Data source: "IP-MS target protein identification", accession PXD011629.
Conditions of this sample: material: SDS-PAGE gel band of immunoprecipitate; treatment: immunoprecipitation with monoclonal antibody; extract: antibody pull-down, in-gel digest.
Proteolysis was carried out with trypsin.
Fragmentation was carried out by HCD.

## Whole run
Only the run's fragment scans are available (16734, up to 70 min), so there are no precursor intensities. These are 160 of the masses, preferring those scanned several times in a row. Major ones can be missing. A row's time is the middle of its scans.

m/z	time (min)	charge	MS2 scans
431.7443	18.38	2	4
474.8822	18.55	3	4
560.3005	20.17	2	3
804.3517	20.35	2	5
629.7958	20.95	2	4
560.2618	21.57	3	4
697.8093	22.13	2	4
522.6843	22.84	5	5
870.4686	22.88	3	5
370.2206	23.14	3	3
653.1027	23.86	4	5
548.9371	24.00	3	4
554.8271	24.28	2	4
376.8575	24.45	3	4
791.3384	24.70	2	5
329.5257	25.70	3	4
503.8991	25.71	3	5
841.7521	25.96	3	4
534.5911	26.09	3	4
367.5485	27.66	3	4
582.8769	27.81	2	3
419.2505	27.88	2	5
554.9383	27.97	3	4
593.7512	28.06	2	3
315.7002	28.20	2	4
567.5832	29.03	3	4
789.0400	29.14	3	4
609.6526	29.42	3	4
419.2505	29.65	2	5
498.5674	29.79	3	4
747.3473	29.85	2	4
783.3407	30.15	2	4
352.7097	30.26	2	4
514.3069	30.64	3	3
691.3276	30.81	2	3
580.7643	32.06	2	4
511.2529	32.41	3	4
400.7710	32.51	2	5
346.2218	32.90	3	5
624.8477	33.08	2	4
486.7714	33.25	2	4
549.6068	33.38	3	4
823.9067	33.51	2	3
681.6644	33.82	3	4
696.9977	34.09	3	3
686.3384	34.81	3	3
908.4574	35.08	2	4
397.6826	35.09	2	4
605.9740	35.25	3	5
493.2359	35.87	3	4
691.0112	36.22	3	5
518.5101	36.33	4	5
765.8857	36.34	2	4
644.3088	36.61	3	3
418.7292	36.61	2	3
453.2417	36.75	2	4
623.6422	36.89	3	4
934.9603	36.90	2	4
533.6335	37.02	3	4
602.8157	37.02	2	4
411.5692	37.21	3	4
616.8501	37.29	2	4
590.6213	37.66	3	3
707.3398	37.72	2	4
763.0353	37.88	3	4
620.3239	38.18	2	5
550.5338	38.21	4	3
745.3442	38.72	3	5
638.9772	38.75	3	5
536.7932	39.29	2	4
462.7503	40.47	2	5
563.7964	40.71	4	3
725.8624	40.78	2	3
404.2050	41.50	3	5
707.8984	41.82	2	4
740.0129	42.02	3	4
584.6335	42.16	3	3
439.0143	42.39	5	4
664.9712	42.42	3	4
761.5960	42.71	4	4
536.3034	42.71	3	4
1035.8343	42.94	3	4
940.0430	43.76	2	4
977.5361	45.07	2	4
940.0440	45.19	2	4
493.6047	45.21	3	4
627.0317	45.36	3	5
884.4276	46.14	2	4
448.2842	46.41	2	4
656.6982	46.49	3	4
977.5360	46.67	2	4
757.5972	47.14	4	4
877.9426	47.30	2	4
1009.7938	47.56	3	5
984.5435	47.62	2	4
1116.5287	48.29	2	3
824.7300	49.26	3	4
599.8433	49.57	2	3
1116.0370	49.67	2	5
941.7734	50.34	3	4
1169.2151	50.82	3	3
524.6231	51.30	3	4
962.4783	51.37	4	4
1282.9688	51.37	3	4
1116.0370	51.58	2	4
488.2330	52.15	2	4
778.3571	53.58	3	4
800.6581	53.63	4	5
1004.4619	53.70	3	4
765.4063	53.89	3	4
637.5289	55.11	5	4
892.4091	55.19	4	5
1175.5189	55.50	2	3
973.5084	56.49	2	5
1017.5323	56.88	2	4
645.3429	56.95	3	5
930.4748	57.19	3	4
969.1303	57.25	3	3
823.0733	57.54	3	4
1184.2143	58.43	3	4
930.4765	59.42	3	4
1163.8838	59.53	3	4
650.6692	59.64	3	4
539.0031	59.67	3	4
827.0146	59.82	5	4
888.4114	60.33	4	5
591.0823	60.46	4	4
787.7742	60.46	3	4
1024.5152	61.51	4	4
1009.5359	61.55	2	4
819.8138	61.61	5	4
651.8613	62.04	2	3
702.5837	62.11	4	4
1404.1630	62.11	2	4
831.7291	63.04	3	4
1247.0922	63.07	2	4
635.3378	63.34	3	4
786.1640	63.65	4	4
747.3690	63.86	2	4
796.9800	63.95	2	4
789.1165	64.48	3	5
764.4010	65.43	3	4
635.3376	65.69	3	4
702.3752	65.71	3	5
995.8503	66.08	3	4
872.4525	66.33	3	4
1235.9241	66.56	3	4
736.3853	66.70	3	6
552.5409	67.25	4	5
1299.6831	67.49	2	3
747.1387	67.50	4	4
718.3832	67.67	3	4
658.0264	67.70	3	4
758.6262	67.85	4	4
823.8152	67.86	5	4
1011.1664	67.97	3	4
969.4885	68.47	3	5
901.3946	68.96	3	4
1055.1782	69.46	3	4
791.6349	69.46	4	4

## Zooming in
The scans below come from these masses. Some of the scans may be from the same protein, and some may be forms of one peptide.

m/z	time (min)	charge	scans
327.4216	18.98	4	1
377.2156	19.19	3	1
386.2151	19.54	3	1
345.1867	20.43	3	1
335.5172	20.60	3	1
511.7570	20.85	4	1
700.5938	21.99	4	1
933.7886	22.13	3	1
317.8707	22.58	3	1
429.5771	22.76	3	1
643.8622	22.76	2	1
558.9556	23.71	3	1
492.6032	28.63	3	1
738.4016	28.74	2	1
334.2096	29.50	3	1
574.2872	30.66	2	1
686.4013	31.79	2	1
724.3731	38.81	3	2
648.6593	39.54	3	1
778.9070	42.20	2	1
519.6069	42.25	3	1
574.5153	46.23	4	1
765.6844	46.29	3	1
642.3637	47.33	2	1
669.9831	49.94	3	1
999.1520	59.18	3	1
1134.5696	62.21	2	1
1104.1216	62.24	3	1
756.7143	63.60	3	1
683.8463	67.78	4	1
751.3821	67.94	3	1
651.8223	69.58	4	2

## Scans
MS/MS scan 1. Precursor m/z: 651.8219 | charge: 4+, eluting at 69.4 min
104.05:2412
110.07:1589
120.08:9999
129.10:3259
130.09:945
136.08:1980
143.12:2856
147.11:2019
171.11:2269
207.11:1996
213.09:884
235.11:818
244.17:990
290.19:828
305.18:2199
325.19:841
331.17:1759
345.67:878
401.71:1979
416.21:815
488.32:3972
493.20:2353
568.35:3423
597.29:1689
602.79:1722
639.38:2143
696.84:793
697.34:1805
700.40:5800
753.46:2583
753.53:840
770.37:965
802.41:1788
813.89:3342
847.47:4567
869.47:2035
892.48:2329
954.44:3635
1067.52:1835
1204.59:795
Assignment: KFVIPDFMSFTSHIDELYESAK, 0.99
From: Glutaminase kidney isoform, mitochondrial (GLS, O94925, Homo sapiens)
Assigned peaks: 147.11 y(1); 305.18 y(3); 597.29 y(5); 954.44 y(8); 1067.52 y(9); 1204.59 y(10); 602.79 y(10)²⁺; 696.84 y(12)²⁺; 770.37 y(13)²⁺; 813.89 y(14)²⁺; 488.32 b(4); 700.40 b(6); 847.47 b(7); 129.10 y(1)-H2O; 130.09 y(1)-NH3; 416.21 y(4)-H2O; 568.35 b(5)-NH3; 207.11 internal SF-CO; 213.09 internal PD; 235.11 internal SF; 104.05 imm. M; 110.07 imm. H; 120.08 imm. F; 136.08 imm. Y

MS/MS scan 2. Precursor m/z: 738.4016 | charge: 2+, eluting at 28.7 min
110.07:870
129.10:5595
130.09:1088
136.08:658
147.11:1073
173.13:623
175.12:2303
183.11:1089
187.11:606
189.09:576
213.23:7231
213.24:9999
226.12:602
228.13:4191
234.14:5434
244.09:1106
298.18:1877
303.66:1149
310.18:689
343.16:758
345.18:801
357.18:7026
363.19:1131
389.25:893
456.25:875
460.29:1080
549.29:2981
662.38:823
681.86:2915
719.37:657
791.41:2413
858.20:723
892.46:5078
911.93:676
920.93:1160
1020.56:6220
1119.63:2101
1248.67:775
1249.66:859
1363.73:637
Assignment: INEVKTEISVESK, 0.99
From: Twinfilin-2 (TWF2, Q6IBS0, Homo sapiens)
Assigned peaks: 147.11 y(1); 234.14 y(2); 363.19 y(3); 549.29 y(5); 662.38 y(6); 791.41 y(7); 892.46 y(8); 1020.56 y(9); 1119.63 y(10); 1248.67 y(11); 681.86 y(12)²⁺; 228.13 b(2); 357.18 b(3); 456.25 b(4); 129.10 y(1)-H2O; 130.09 y(1)-NH3; 345.18 y(3)-H2O; 187.11 internal SV; 244.09 internal NE; 343.16 internal NEV

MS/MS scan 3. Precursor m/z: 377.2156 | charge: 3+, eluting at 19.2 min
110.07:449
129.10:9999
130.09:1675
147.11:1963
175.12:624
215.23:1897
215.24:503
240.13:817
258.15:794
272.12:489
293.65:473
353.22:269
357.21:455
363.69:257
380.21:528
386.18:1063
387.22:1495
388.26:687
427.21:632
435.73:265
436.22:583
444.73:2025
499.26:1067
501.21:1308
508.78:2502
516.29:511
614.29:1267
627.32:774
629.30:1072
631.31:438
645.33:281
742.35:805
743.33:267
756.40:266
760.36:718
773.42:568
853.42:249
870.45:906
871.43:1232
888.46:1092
Assignment: LKDNRDLQK, 0.99
From: Spectrin beta chain, non-erythrocytic 1 (SPTBN1, Q01082, Homo sapiens)
Assigned peaks: 147.11 y(1); 388.26 y(3); 773.42 y(6); 387.22 y(6)²⁺; 888.46 y(7); 444.73 y(7)²⁺; 508.78 y(8)²⁺; 357.21 b(3); 129.10 y(1)-H2O; 130.09 y(1)-NH3; 258.15 y(2)-NH3; 756.40 y(6)-NH3; 870.45 y(7)-H2O; 871.43 y(7)-NH3; 435.73 y(7)-H2O²⁺; 436.22 y(7)-NH3²⁺; 386.18 internal DNR; 499.26 internal NRDL; 501.21 internal DNRD

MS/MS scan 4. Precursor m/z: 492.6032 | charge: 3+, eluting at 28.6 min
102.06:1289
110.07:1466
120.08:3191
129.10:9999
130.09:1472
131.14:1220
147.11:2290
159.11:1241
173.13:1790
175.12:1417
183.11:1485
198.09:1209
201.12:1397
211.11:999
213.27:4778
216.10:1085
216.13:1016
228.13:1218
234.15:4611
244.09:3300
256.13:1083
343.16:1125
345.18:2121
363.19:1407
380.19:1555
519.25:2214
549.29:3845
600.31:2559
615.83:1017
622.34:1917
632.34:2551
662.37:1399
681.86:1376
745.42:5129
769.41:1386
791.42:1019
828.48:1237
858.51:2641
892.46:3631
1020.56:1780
Same neutral mass as scan 2, at another charge and at about the same time. The peaks in common include scan 2's y(2), y(3), y(5), y(6), y(7), y(8), y(9) and y(12)²⁺.
Assignment: INEVKTEISVESK, 0.99
From: Twinfilin-2 (TWF2, Q6IBS0, Homo sapiens)
Assigned peaks: 147.11 y(1); 234.15 y(2); 363.19 y(3); 549.29 y(5); 662.37 y(6); 791.42 y(7); 892.46 y(8); 1020.56 y(9); 681.86 y(12)²⁺; 228.13 b(2); 129.10 y(1)-H2O; 130.09 y(1)-NH3; 216.13 y(2)-H2O; 345.18 y(3)-H2O; 615.83 y(11)-H2O²⁺; 211.11 b(2)-NH3; 343.16 internal NEV; 102.06 imm. E

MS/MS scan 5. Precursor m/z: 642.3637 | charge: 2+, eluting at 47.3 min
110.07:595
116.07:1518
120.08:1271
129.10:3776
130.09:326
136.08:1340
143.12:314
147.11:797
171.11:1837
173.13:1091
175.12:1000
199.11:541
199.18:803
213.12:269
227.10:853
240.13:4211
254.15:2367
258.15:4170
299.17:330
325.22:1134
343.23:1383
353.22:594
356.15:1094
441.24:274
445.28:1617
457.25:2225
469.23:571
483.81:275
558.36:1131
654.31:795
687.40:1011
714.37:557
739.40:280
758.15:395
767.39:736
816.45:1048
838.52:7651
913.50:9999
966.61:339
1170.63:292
Assignment: LGSLPEEIGQLK, 0.99
From: Leucine-rich repeat and calponin homology domain-containing protein 1 (LRCH1, Q9Y2L9, Homo sapiens)
Assigned peaks: 147.11 y(1); 445.28 y(4); 558.36 y(5); 687.40 y(6); 816.45 y(7); 913.50 y(8); 457.25 y(8)²⁺; 1170.63 y(11); 171.11 b(2); 258.15 b(3); 129.10 y(1)-H2O; 130.09 y(1)-NH3; 240.13 b(3)-H2O; 353.22 b(4)-H2O; 143.12 a(2); 199.11 internal PE-CO; 227.10 internal PE; 299.17 internal IGQ; 356.15 internal PEE; 469.23 internal LPEE; 654.31 internal PEEIGQ

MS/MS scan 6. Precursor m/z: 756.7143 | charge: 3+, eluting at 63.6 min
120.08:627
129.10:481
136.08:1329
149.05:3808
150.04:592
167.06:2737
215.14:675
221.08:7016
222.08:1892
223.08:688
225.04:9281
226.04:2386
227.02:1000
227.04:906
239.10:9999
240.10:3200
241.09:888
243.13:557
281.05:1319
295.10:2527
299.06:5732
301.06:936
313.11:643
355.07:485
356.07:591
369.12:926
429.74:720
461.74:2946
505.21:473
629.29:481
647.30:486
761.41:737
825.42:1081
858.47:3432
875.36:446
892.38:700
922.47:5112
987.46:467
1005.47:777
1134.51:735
Assignment: ELFQEMNIELVPPYM(ox)IASK, 0.90
From: Actin-like protein 6A (ACTL6A, O96019, Homo sapiens)
Assigned peaks: 825.42 y(7); 922.47 y(8); 461.74 y(8)²⁺; 243.13 b(2); 647.30 b(5); 892.38 b(7); 1005.47 b(8); 1134.51 b(9); 129.10 y(1)-H2O; 858.47 y(8)-CH4SO; 429.74 y(8)-CH4SO²⁺; 629.29 b(5)-H2O; 875.36 b(7)-NH3; 987.46 b(8)-H2O; 215.14 a(2); 505.21 internal PPYM(ox); 120.08 imm. F; 136.08 imm. Y

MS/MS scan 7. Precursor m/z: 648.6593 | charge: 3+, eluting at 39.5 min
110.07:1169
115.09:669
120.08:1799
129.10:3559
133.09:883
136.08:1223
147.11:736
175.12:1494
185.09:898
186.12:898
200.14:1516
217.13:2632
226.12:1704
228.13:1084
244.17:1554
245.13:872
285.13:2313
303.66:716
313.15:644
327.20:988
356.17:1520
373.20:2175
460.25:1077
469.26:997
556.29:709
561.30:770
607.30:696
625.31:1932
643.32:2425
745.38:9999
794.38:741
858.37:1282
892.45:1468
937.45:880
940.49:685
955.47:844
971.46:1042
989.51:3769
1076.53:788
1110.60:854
Assignment: FHALSSPQSPFPSTPTSR, 0.99
From: Signal-induced proliferation-associated 1-like protein 1 (SIPA1L1, O43166, Homo sapiens)
Assigned peaks: 175.12 y(1); 460.25 y(4); 561.30 y(5); 745.38 y(7); 373.20 y(7)²⁺; 892.45 y(8); 989.51 y(9); 1076.53 y(10); 285.13 b(2); 356.17 b(3); 469.26 b(4); 556.29 b(5); 643.32 b(6); 955.47 b(9); 625.31 b(6)-H2O; 937.45 b(9)-H2O; 185.09 internal SP; 217.13 internal PF-CO; 226.12 internal PQ; 245.13 internal PF; 313.15 internal SPQ; 110.07 imm. H; 120.08 imm. F

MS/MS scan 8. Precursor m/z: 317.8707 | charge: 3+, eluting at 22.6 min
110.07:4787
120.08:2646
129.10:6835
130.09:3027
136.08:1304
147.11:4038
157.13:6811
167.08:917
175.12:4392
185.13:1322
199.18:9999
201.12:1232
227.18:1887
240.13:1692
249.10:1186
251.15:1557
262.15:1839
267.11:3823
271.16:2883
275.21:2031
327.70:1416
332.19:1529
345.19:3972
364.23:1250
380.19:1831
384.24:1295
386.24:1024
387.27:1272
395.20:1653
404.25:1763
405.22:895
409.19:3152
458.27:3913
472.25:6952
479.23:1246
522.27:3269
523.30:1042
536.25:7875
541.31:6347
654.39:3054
Assignment: ALLIHEKK, 0.99
From: General transcription factor IIE subunit 1 (GTF2E1, P29083, Homo sapiens)
Assigned peaks: 147.11 y(1); 275.21 y(2); 404.25 y(3); 541.31 y(4); 271.16 y(4)²⁺; 654.39 y(5); 327.70 y(5)²⁺; 384.24 y(6)²⁺; 185.13 b(2); 129.10 y(1)-H2O; 130.09 y(1)-NH3; 386.24 y(3)-H2O; 523.30 y(4)-H2O; 262.15 y(4)-H2O²⁺; 157.13 a(2); 364.23 internal LIH; 380.19 internal IHE; 395.20 internal HEK; 110.07 imm. H

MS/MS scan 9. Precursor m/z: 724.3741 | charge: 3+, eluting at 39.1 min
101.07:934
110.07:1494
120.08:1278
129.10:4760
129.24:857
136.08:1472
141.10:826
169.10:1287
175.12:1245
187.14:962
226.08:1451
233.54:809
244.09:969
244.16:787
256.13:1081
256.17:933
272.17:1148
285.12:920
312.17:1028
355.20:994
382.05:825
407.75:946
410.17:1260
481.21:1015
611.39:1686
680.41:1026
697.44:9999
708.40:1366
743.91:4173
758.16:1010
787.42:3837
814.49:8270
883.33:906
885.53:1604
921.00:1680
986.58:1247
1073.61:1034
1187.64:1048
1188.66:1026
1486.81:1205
Assignment: ENSPAVSPTTNSTAPFGLKPR, 0.99
From: Leucine-rich repeat and calponin homology domain-containing protein 1 (LRCH1, Q9Y2L9, Homo sapiens)
Assigned peaks: 175.12 y(1); 272.17 y(2); 814.49 y(7); 407.75 y(7)²⁺; 885.53 y(8); 986.58 y(9); 1073.61 y(10); 1187.64 y(11); 1486.81 y(14); 743.91 y(14)²⁺; 787.42 y(15)²⁺; 921.00 y(18)²⁺; 244.09 b(2); 226.08 b(2)-H2O; 410.17 b(4)-H2O; 481.21 b(5)-H2O; 141.10 internal PA-CO; 169.10 internal PA; 256.13 internal SPA; 355.20 internal SPAV; 120.08 imm. F

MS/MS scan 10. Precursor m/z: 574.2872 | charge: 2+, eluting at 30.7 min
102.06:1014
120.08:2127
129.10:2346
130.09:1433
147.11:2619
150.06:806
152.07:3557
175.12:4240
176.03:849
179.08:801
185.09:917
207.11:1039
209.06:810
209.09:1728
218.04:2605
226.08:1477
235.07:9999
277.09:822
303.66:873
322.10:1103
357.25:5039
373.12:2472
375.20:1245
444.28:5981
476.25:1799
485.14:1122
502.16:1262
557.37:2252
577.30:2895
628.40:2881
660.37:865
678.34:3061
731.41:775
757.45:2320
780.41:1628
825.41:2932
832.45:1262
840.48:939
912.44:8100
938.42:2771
Assignment: ENM(ox)EAISPLK, 0.99
From: Actin-like protein 6A (ACTL6A, O96019, Homo sapiens)
Assigned peaks: 147.11 y(1); 357.25 y(3); 444.28 y(4); 557.37 y(5); 628.40 y(6); 757.45 y(7); 129.10 y(1)-H2O; 130.09 y(1)-NH3; 840.48 y(8)-CH4SO; 226.08 b(2)-H2O; 373.12 b(3)-H2O; 502.16 b(4)-H2O; 102.06 a(1)

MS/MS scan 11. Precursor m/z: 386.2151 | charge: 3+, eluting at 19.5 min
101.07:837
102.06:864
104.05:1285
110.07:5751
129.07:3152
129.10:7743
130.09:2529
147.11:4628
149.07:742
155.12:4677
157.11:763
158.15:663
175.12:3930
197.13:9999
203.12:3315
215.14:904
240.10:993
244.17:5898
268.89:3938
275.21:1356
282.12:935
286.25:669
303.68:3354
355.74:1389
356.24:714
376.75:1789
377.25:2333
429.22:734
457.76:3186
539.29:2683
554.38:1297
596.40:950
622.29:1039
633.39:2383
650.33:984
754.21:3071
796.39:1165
Assignment: no confident match

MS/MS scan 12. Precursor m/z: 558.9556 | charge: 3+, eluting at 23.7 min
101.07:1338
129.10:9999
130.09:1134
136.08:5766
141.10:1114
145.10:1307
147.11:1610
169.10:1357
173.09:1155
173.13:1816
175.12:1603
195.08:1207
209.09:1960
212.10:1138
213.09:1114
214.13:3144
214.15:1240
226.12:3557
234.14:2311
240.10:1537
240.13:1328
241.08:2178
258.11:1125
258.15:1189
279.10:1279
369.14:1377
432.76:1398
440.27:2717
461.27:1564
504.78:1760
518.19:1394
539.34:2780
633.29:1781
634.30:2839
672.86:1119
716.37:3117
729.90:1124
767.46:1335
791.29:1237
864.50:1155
Assignment: DKPASENSEEKLISK, 0.60 or other, 0.40
From: AT-rich interactive domain-containing protein 1A (ARID1A, O14497, Homo sapiens), if the peptide is right
Assigned peaks: 147.11 y(1); 234.14 y(2); 716.37 y(13)²⁺; 129.10 y(1)-H2O; 130.09 y(1)-NH3; 226.12 b(2)-H2O

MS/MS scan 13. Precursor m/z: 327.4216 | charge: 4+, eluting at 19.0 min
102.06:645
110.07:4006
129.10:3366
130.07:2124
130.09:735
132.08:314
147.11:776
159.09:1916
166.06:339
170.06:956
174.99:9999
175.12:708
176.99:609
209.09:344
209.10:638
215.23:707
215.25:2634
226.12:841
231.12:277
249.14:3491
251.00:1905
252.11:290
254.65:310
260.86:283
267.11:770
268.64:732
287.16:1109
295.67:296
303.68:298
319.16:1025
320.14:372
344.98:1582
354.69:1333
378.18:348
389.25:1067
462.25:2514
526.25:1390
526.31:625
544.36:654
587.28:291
Assignment: KHEWEAHNKK, 0.90
From: Spectrin beta chain, non-erythrocytic 1 (SPTBN1, Q01082, Homo sapiens)
Assigned peaks: 147.11 y(1); 389.25 y(3); 526.31 y(4); 129.10 y(1)-H2O; 130.09 y(1)-NH3; 354.69 y(6)-H2O²⁺; 249.14 b(2)-NH3; 378.18 b(3)-NH3; 102.06 imm. E; 110.07 imm. H; 159.09 imm. W

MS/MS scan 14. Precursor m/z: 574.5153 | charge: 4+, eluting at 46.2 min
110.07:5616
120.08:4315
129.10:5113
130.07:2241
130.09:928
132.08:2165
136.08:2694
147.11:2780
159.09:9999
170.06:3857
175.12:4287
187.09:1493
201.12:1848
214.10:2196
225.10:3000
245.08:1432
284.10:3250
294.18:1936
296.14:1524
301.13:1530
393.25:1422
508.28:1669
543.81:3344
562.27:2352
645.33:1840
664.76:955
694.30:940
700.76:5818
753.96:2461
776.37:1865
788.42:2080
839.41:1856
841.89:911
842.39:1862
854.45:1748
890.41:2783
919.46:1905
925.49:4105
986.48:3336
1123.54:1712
Assignment: WNNTPMDEALHFGHHDVFK, 0.99
From: Glutaminase kidney isoform, mitochondrial (GLS, O94925, Homo sapiens)
Assigned peaks: 147.11 y(1); 294.18 y(2); 393.25 y(3); 508.28 y(4); 645.33 y(5); 839.41 y(7); 986.48 y(8); 1123.54 y(9); 562.27 y(9)²⁺; 776.37 y(13)²⁺; 841.89 y(14)²⁺; 890.41 y(15)²⁺; 301.13 b(2); 129.10 y(1)-H2O; 130.09 y(1)-NH3; 284.10 b(2)-NH3; 245.08 internal DE; 110.07 imm. H; 120.08 imm. F; 159.09 imm. W

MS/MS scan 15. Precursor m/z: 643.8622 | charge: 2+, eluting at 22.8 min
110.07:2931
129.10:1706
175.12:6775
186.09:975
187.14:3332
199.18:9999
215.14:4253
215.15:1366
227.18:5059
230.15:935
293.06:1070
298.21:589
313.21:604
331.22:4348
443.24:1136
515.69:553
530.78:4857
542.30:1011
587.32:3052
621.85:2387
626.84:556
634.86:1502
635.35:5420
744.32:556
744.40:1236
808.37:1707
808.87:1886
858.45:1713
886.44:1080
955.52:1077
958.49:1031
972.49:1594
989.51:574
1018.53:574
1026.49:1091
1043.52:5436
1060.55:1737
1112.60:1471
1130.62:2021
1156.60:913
Assignment: LIANNTTVERR, 0.99
From: Actin-like protein 6A (ACTL6A, O96019, Homo sapiens)
Assigned peaks: 175.12 y(1); 331.22 y(2); 989.51 y(8); 1060.55 y(9); 530.78 y(9)²⁺; 587.32 y(10)²⁺; 227.18 b(2); 298.21 b(3); 1112.60 b(10); 313.21 y(2)-H2O; 443.24 y(3)-NH3; 542.30 y(4)-NH3; 744.40 y(6)-NH3; 858.45 y(7)-NH3; 972.49 y(8)-NH3; 1043.52 y(9)-NH3; 199.18 a(2); 634.86 p-H2O²⁺; 635.35 p-NH3²⁺; 186.09 internal AN

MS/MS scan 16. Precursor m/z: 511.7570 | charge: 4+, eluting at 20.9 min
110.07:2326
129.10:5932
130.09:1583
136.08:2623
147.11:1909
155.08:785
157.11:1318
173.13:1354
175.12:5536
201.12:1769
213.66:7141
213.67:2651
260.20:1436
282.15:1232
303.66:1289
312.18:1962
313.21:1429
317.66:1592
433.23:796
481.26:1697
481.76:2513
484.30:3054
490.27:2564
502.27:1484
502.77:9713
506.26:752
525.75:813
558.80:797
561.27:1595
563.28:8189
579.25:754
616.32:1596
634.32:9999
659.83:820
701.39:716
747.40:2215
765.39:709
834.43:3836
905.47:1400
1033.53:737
Assignment: QSKDHAATTAGAASLAGGHHR, 0.90
From: General transcription factor IIE subunit 1 (GTF2E1, P29083, Homo sapiens)
Assigned peaks: 175.12 y(1); 312.18 y(2); 506.26 y(4); 563.28 y(5); 282.15 y(5)²⁺; 634.32 y(6); 317.66 y(6)²⁺; 747.40 y(7); 834.43 y(8); 905.47 y(9); 1033.53 y(11); 157.11 y(1)-H2O; 579.25 b(5)-NH3; 525.75 b(11)-H2O²⁺; 561.27 b(12)-H2O²⁺; 173.13 internal SL-CO; 201.12 internal SL; 110.07 imm. H

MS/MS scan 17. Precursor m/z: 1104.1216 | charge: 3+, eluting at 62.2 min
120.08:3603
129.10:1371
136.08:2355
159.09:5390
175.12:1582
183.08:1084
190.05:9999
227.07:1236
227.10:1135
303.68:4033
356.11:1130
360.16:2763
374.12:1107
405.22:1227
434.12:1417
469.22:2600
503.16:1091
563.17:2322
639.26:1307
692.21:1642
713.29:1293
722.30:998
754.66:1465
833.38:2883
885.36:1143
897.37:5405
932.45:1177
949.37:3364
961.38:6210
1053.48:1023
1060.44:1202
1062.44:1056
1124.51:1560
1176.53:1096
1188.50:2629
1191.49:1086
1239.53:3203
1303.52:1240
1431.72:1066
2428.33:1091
Assignment: AQQYYFDAAEAEAWMSEQELYM(ox)M(ox)SEEK, 0.60 or other, 0.40
From: Spectrin beta chain, non-erythrocytic 1 (SPTBN1, Q01082, Homo sapiens), if the peptide is right
Assigned peaks: 639.26 y(5); 949.37 y(7); 1062.44 y(8); 1191.49 y(9); 129.10 y(1)-H2O; 722.30 y(6)-CH4SO; 885.36 y(7)-CH4SO; 183.08 b(2)-NH3; 120.08 imm. F; 136.08 imm. Y; 159.09 imm. W

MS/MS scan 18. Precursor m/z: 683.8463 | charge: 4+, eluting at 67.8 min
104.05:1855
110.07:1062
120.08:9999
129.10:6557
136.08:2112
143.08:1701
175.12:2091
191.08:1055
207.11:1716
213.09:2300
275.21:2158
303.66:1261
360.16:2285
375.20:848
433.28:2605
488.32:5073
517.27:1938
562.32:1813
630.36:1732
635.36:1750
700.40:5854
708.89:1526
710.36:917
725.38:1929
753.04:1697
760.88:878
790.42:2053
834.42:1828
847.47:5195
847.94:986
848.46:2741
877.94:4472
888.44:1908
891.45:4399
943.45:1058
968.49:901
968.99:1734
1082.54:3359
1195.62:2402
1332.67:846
Relative to scan 1, this peptide measures about 128.10 Da heavier. Shared peaks include scan 1's b(4), b(6) and b(7). Shifted by that mass: scan 1's y(1) to 275.21 (y(2) here), y(3) to 433.28 (y(4) here), y(5) to 725.38 (y(6) here), y(8) to 1082.54 (y(9) here), y(9) to 1195.62 (y(10) here).
Assignment: KFVIPDFMSFTSHIDELYESAKK, 0.99
From: Glutaminase kidney isoform, mitochondrial (GLS, O94925, Homo sapiens)
Assigned peaks: 275.21 y(2); 433.28 y(4); 562.32 y(5); 725.38 y(6); 1082.54 y(9); 1195.62 y(10); 1332.67 y(11); 710.36 y(12)²⁺; 760.88 y(13)²⁺; 834.42 y(14)²⁺; 877.94 y(15)²⁺; 943.45 y(16)²⁺; 488.32 b(4); 700.40 b(6); 847.47 b(7); 129.10 y(1)-H2O; 213.09 internal PD; 360.16 internal PDF; 104.05 imm. M; 110.07 imm. H; 120.08 imm. F; 136.08 imm. Y

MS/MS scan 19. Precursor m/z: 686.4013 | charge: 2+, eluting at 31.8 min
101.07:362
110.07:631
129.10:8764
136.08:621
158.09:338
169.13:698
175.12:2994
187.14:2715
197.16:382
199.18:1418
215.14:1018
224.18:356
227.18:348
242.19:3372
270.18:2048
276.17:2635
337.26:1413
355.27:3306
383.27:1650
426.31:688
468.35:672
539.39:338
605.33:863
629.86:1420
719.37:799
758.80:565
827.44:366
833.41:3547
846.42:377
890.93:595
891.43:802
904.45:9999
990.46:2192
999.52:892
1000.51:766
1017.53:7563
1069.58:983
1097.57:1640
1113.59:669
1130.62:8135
Assignment: LKLIANNTTVER, 0.99
From: Actin-like protein 6A (ACTL6A, O96019, Homo sapiens)
Assigned peaks: 175.12 y(1); 605.33 y(5); 719.37 y(6); 833.41 y(7); 904.45 y(8); 1017.53 y(9); 1130.62 y(10); 629.86 y(11)²⁺; 242.19 b(2); 355.27 b(3); 468.35 b(4); 539.39 b(5); 158.09 y(1)-NH3; 999.52 y(9)-H2O; 1000.51 y(9)-NH3; 1113.59 y(10)-NH3; 224.18 b(2)-H2O; 337.26 b(3)-H2O; 199.18 internal LI-CO; 227.18 internal LI; 426.31 internal KLIA

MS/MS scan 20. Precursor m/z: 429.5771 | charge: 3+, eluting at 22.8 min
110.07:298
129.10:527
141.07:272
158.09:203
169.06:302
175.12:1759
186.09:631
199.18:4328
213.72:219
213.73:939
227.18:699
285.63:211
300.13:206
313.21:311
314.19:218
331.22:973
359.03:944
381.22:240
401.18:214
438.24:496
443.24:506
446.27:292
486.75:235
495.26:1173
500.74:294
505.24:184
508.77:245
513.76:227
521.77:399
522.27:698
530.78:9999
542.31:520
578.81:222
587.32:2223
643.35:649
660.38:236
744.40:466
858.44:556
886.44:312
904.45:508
Same neutral mass as scan 15, at another charge and at about the same time. Recurring here: that scan's b(2), y(1), y(2), y(9)²⁺ and y(10)²⁺.
Assignment: LIANNTTVERR, 0.99
From: Actin-like protein 6A (ACTL6A, O96019, Homo sapiens)
Assigned peaks: 175.12 y(1); 331.22 y(2); 660.38 y(5); 381.22 y(6)²⁺; 438.24 y(7)²⁺; 495.26 y(8)²⁺; 530.78 y(9)²⁺; 587.32 y(10)²⁺; 227.18 b(2); 158.09 y(1)-NH3; 313.21 y(2)-H2O; 314.19 y(2)-NH3; 443.24 y(3)-NH3; 542.31 y(4)-NH3; 643.35 y(5)-NH3; 744.40 y(6)-NH3; 858.44 y(7)-NH3; 486.75 y(8)-NH3²⁺; 521.77 y(9)-H2O²⁺; 522.27 y(9)-NH3²⁺; 578.81 y(10)-NH3²⁺; 199.18 a(2); 186.09 internal AN; 300.13 internal ANN; 401.18 internal ANNT

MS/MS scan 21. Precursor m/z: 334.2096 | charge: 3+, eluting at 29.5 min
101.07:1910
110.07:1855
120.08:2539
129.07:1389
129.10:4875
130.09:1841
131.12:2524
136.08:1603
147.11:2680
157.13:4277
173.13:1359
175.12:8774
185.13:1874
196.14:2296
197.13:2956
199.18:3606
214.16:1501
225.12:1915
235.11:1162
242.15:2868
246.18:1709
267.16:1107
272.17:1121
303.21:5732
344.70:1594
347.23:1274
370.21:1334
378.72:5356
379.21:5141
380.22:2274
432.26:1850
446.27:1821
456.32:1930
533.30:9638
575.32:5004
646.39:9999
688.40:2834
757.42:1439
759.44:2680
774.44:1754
Assignment: LLQLTEKR, 0.99
From: Spectrin beta chain, non-erythrocytic 1 (SPTBN1, Q01082, Homo sapiens)
Assigned peaks: 175.12 y(1); 303.21 y(2); 432.26 y(3); 533.30 y(4); 267.16 y(4)²⁺; 646.39 y(5); 774.44 y(6); 757.42 y(6)-NH3; 378.72 y(6)-H2O²⁺; 379.21 y(6)-NH3²⁺; 199.18 a(2); 214.16 internal LQ-CO; 242.15 internal LQ; 101.07 imm. Q

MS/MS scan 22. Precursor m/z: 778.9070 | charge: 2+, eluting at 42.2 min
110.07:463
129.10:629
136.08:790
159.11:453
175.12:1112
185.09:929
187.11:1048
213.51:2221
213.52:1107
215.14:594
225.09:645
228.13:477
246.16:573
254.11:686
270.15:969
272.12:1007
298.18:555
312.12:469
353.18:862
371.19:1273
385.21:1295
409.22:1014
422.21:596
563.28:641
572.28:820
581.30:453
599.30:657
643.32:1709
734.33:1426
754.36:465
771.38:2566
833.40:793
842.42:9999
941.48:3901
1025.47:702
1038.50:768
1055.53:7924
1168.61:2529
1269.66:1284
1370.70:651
Assignment: VSTTLNVAQAYYAR, 0.99
From: Unconventional myosin-Ib (MYO1B, O43795, Homo sapiens)
Assigned peaks: 175.12 y(1); 246.16 y(2); 409.22 y(3); 572.28 y(4); 643.32 y(5); 771.38 y(6); 842.42 y(7); 941.48 y(8); 1055.53 y(9); 1168.61 y(10); 1269.66 y(11); 1370.70 y(12); 187.11 b(2); 754.36 y(6)-NH3; 1038.50 y(9)-NH3; 270.15 b(3)-H2O; 371.19 b(4)-H2O; 599.30 b(6)-NH3; 159.11 a(2); 215.14 internal TL; 228.13 internal LN; 136.08 imm. Y

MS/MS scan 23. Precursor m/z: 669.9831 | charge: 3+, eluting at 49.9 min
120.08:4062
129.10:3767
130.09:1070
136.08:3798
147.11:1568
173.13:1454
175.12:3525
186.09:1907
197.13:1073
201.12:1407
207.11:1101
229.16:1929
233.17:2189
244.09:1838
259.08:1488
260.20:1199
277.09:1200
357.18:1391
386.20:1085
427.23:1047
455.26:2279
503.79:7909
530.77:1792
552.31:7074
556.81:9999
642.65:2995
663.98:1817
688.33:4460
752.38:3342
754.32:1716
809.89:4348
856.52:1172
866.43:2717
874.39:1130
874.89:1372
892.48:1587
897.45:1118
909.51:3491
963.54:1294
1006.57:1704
Assignment: EM(ox)IDKWEDRWEWLR, 0.90
From: Spectrin beta chain, non-erythrocytic 1 (SPTBN1, Q01082, Homo sapiens)
Assigned peaks: 175.12 y(1); 530.77 y(7)²⁺; 688.33 y(9)²⁺; 752.38 y(10)²⁺; 809.89 y(11)²⁺; 866.43 y(12)²⁺; 277.09 b(2); 386.20 y(5)-H2O²⁺; 259.08 b(2)-H2O; 663.98 p-H2O³⁺

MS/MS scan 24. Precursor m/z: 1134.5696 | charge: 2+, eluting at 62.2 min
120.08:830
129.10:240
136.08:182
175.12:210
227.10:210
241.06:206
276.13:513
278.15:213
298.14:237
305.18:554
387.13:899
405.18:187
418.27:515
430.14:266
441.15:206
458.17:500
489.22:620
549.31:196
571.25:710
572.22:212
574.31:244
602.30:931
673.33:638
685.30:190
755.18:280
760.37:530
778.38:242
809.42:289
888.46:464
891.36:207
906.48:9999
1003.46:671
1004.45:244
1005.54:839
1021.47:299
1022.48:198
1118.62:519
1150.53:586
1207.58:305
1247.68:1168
Assignment: ELFQEM(ox)NIELVPPYMIASK, 0.90
From: Actin-like protein 6A (ACTL6A, O96019, Homo sapiens)
Assigned peaks: 305.18 y(3); 418.27 y(4); 549.31 y(5); 809.42 y(7); 906.48 y(8); 1005.54 y(9); 1118.62 y(10); 1247.68 y(11); 1021.47 b(8); 129.10 y(1)-H2O; 888.46 y(8)-H2O; 891.36 b(7)-NH3; 1003.46 b(8)-H2O; 1004.45 b(8)-NH3; 276.13 internal FQ; 405.18 internal FQE; 489.22 internal PPYM; 602.30 internal PPYMI; 673.33 internal PPYMIA; 120.08 imm. F; 136.08 imm. Y

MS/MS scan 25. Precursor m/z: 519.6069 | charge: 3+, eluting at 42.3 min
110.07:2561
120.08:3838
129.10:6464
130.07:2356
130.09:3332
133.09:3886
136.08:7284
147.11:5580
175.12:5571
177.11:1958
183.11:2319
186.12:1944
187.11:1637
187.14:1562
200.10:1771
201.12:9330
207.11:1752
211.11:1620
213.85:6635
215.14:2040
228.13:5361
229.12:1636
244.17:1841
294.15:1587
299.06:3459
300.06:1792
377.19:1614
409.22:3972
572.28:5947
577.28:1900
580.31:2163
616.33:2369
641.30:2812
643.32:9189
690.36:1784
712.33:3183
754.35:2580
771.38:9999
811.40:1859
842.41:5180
The same neutral mass as scan 22, at another charge and at about the same time. Recurring here: that scan's b(2), y(1), y(3), y(4), y(5), y(6) and y(7).
Assignment: VSTTLNVAQAYYAR, 0.99
From: Unconventional myosin-Ib (MYO1B, O43795, Homo sapiens)
Assigned peaks: 175.12 y(1); 409.22 y(3); 572.28 y(4); 643.32 y(5); 771.38 y(6); 842.41 y(7); 187.11 b(2); 616.33 b(6); 754.35 y(6)-NH3; 136.08 imm. Y

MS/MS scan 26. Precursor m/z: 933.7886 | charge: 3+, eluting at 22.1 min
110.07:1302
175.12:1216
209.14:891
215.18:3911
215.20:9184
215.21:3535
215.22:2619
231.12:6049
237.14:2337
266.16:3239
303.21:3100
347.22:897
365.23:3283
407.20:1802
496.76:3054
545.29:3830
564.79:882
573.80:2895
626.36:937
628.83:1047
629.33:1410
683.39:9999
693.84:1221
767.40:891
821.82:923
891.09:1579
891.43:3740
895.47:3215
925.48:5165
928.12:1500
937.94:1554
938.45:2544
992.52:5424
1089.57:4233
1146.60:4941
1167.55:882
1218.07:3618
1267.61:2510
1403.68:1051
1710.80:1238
Assignment: KHVTTAEGTPGTTDQEGPPPDGPPEKR, 0.99
From: AT-rich interactive domain-containing protein 1A (ARID1A, O14497, Homo sapiens)
Assigned peaks: 175.12 y(1); 303.21 y(2); 626.36 y(5); 683.39 y(6); 895.47 y(8); 992.52 y(9); 496.76 y(9)²⁺; 1089.57 y(10); 545.29 y(10)²⁺; 1146.60 y(11); 573.80 y(11)²⁺; 937.94 y(18)²⁺; 1167.55 y(23)²⁺; 1218.07 y(24)²⁺; 1267.61 y(25)²⁺; 891.09 y(26)³⁺; 266.16 b(2); 365.23 b(3); 767.40 b(7); 925.48 b(9); 1710.80 b(17); 693.84 y(13)-NH3²⁺; 347.22 b(3)-H2O; 928.12 p-NH3³⁺; 209.14 internal HV-CO; 237.14 internal HV; 407.20 internal PPPD; 110.07 imm. H; 891.43 y(26)³⁺ 13C; 938.45 y(18)²⁺ 13C

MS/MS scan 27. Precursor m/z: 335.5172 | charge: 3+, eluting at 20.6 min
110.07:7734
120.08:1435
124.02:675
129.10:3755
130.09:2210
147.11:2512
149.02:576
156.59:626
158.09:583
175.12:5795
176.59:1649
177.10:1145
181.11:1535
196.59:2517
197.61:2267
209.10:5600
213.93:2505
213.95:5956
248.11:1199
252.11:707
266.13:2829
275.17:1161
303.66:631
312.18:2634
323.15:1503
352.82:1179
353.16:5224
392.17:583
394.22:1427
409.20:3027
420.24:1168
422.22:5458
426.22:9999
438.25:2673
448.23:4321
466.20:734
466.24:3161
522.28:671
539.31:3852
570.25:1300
Assignment: HAGSLINHR, 0.50 or HAGSLLNHR, 0.50
Leucine and isoleucine cannot be told apart here.
From: Zinc finger protein 646 (ZNF646, O15015, Homo sapiens)
Assigned peaks (best match): 175.12 y(1); 312.18 y(2); 156.59 y(2)²⁺; 426.22 y(3); 539.31 y(4); 209.10 b(2); 266.13 b(3); 353.16 b(4); 466.24 b(5); 158.09 y(1)-NH3; 409.20 y(3)-NH3; 522.28 y(4)-NH3; 248.11 b(3)-H2O; 448.23 b(5)-H2O; 181.11 a(2); 438.25 a(5); 252.11 internal NH; 110.07 imm. H

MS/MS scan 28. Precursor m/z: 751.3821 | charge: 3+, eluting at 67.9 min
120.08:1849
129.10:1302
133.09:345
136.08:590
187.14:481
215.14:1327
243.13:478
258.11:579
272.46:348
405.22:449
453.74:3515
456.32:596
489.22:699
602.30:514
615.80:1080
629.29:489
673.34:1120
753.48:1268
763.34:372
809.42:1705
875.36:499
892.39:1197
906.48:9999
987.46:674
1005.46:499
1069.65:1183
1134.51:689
Against scan 6, the neutral mass is about 16.00 Da lighter. Recurring here: scan 6's b(2), b(7), b(8) and b(9). Moved by the same mass, divided by the ion's charge: that scan's y(7) to 809.42, y(8) to 906.48, y(8)²⁺ to 453.74.
Assignment: ELFQEMNIELVPPYMIASK, 0.90
From: Actin-like protein 6A (ACTL6A, O96019, Homo sapiens)
Assigned peaks: 809.42 y(7); 405.22 y(7)²⁺; 906.48 y(8); 453.74 y(8)²⁺; 243.13 b(2); 892.39 b(7); 1005.46 b(8); 1134.51 b(9); 129.10 y(1)-H2O; 629.29 b(5)-H2O; 875.36 b(7)-NH3; 987.46 b(8)-H2O; 215.14 a(2); 258.11 internal QE; 489.22 internal PPYM; 602.30 internal PPYMI; 673.34 internal PPYMIA; 120.08 imm. F; 136.08 imm. Y

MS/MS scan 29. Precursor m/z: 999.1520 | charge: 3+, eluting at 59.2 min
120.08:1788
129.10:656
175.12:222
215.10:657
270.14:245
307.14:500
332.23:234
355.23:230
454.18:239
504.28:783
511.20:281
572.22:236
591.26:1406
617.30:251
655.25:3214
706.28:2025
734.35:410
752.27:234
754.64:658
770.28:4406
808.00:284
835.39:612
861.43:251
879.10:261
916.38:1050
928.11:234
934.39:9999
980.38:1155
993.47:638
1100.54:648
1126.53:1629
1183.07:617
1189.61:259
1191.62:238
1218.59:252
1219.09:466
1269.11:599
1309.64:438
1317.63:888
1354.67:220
Assignment: VDFPTAIGMVVERDDGSTLMEIDGDKGK, 0.90
From: Actin-like protein 6A (ACTL6A, O96019, Homo sapiens)
Assigned peaks: 332.23 y(3); 504.28 y(5); 861.43 y(8); 1126.53 y(21)²⁺; 1183.07 y(22)²⁺; 1218.59 y(23)²⁺; 1269.11 y(24)²⁺; 1317.63 y(25)²⁺; 215.10 b(2); 129.10 y(1)-H2O; 993.47 p-NH3³⁺; 270.14 internal PTA; 120.08 imm. F; 1219.09 y(23)²⁺ 13C

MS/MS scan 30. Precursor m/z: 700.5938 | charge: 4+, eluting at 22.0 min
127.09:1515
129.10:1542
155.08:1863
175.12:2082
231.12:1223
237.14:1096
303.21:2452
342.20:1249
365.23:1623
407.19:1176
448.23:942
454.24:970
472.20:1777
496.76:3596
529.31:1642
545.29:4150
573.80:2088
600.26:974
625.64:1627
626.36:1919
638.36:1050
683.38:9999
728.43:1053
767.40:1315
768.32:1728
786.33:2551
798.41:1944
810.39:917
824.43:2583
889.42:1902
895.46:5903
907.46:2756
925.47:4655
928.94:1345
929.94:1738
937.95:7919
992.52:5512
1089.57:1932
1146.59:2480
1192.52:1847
The same neutral mass as scan 26, at another charge and at about the same time. Shared peaks include scan 26's y(8), y(9), y(9)²⁺, y(10), y(10)²⁺, y(11), y(11)²⁺ and y(18)²⁺.
Assignment: KHVTTAEGTPGTTDQEGPPPDGPPEKR, 0.99
From: AT-rich interactive domain-containing protein 1A (ARID1A, O14497, Homo sapiens)
Assigned peaks: 175.12 y(1); 303.21 y(2); 529.31 y(4); 626.36 y(5); 683.38 y(6); 342.20 y(6)²⁺; 798.41 y(7); 895.46 y(8); 448.23 y(8)²⁺; 992.52 y(9); 496.76 y(9)²⁺; 1089.57 y(10); 545.29 y(10)²⁺; 1146.59 y(11); 573.80 y(11)²⁺; 810.39 y(15)²⁺; 889.42 y(17)²⁺; 937.95 y(18)²⁺; 625.64 y(18)³⁺; 365.23 b(3); 638.36 b(6); 767.40 b(7); 824.43 b(8); 925.47 b(9); 928.94 y(18)-H2O²⁺; 907.46 b(9)-H2O; 454.24 b(9)-H2O²⁺; 127.09 internal PG-CO; 155.08 internal PG; 237.14 internal HV; 407.19 internal PPPD; 472.20 internal PGTTD; 600.26 internal PGTTDQ

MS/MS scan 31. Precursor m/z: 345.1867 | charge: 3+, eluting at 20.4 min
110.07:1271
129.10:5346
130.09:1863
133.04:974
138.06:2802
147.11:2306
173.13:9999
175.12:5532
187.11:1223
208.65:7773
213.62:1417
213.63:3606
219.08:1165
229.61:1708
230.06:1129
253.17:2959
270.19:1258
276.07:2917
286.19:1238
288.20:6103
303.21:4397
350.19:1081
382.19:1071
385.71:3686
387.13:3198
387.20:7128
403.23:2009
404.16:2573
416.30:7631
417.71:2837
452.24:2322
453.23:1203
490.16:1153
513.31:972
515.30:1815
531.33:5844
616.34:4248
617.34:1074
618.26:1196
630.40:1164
Assignment: C(cam)KDVDRLK, 0.95
From: Little elongation complex subunit 1 (ice1, A0A8M1N822, Danio rerio)
Assigned peaks: 147.11 y(1); 416.30 y(3); 208.65 y(3)²⁺; 531.33 y(4); 630.40 y(5); 404.16 b(3); 618.26 b(5); 129.10 y(1)-H2O; 130.09 y(1)-NH3; 513.31 y(4)-H2O; 387.13 b(3)-NH3; 133.04 a(1)

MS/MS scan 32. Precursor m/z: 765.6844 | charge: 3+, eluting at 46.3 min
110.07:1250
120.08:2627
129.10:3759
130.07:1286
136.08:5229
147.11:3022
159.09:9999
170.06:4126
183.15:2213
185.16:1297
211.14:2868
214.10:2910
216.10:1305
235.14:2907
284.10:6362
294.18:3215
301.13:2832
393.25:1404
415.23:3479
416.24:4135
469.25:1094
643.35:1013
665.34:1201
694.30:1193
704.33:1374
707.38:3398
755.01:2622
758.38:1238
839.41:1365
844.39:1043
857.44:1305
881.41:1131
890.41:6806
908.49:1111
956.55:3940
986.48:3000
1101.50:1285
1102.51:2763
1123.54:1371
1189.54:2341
Same neutral mass as scan 14, in a different charge state and at about the same time. Recurring here: that scan's b(2), y(1), y(2), y(3), y(7), y(8), y(9) and y(15)²⁺.
Assignment: WNNTPMDEALHFGHHDVFK, 0.90
From: Glutaminase kidney isoform, mitochondrial (GLS, O94925, Homo sapiens)
Assigned peaks: 147.11 y(1); 294.18 y(2); 393.25 y(3); 839.41 y(7); 986.48 y(8); 1123.54 y(9); 890.41 y(15)²⁺; 301.13 b(2); 129.10 y(1)-H2O; 881.41 y(15)-H2O²⁺; 284.10 b(2)-NH3; 216.10 internal NT; 110.07 imm. H; 120.08 imm. F; 159.09 imm. W

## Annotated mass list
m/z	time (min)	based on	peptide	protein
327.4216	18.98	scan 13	KHEWEAHNKK	SPTBN1
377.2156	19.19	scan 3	LKDNRDLQK	SPTBN1
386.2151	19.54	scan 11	unassigned	-
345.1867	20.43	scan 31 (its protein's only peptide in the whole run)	C(cam)KDVDRLK	ice1 (rests on one peptide)
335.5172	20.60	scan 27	HAGSLINHR (I or L uncertain)	ZNF646
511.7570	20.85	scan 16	QSKDHAATTAGAASLAGGHHR	GTF2E1
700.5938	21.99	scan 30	KHVTTAEGTPGTTDQEGPPPDGPPEKR	ARID1A
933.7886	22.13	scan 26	KHVTTAEGTPGTTDQEGPPPDGPPEKR	ARID1A
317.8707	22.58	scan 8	ALLIHEKK	GTF2E1
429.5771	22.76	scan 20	LIANNTTVERR	ACTL6A
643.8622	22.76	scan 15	LIANNTTVERR	ACTL6A
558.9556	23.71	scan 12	DKPASENSEEKLISK (uncertain)	ARID1A, if the peptide is right
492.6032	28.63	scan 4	INEVKTEISVESK	TWF2
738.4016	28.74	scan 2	INEVKTEISVESK	TWF2
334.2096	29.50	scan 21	LLQLTEKR	SPTBN1
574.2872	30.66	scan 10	ENM(ox)EAISPLK	ACTL6A
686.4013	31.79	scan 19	LKLIANNTTVER	ACTL6A
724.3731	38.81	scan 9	ENSPAVSPTTNSTAPFGLKPR	LRCH1
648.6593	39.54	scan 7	FHALSSPQSPFPSTPTSR	SIPA1L1
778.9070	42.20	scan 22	VSTTLNVAQAYYAR	MYO1B
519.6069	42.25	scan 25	VSTTLNVAQAYYAR	MYO1B
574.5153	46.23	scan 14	WNNTPMDEALHFGHHDVFK	GLS
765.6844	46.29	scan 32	WNNTPMDEALHFGHHDVFK	GLS
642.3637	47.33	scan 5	LGSLPEEIGQLK	LRCH1
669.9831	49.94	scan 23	EM(ox)IDKWEDRWEWLR	SPTBN1
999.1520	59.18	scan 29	VDFPTAIGMVVERDDGSTLMEIDGDKGK	ACTL6A
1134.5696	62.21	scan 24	ELFQEM(ox)NIELVPPYMIASK	ACTL6A
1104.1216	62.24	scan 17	AQQYYFDAAEAEAWMSEQELYM(ox)M(ox)SEEK (uncertain)	SPTBN1, if the peptide is right
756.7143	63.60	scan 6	ELFQEMNIELVPPYM(ox)IASK	ACTL6A
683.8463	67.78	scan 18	KFVIPDFMSFTSHIDELYESAKK	GLS
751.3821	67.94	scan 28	ELFQEMNIELVPPYMIASK	ACTL6A
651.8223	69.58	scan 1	KFVIPDFMSFTSHIDELYESAK	GLS

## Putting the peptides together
- Scans 1, 14, 18 and 32: 3 peptides of Glutaminase kidney isoform, mitochondrial (GLS, O94925, Homo sapiens). These scans cover residues 218-240 and 619-637 of its 669 residues.
- Scans 3, 13, 21 and 23: 4 peptides of Spectrin beta chain, non-erythrocytic 1 (SPTBN1, Q01082, Homo sapiens). These scans cover residues 1271-1279, 1992-1999, 2001-2014 and 2207-2216 of its 2364 residues. Scan 17 may belong here too.
- Scans 5 and 9: 2 peptides of Leucine-rich repeat and calponin homology domain-containing protein 1 (LRCH1, Q9Y2L9, Homo sapiens). These scans cover residues 177-188 and 530-550 of its 728 residues.
- Scans 6, 10, 15, 19, 20, 24, 28 and 29: 5 peptides of Actin-like protein 6A (ACTL6A, O96019, Homo sapiens). These scans cover residues 35-62, 80-89, 208-226 and 378-390 of its 429 residues.
- Scans 8 and 16: 2 peptides of General transcription factor IIE subunit 1 (GTF2E1, P29083, Homo sapiens). These scans cover residues 216-236 and 324-331 of its 439 residues.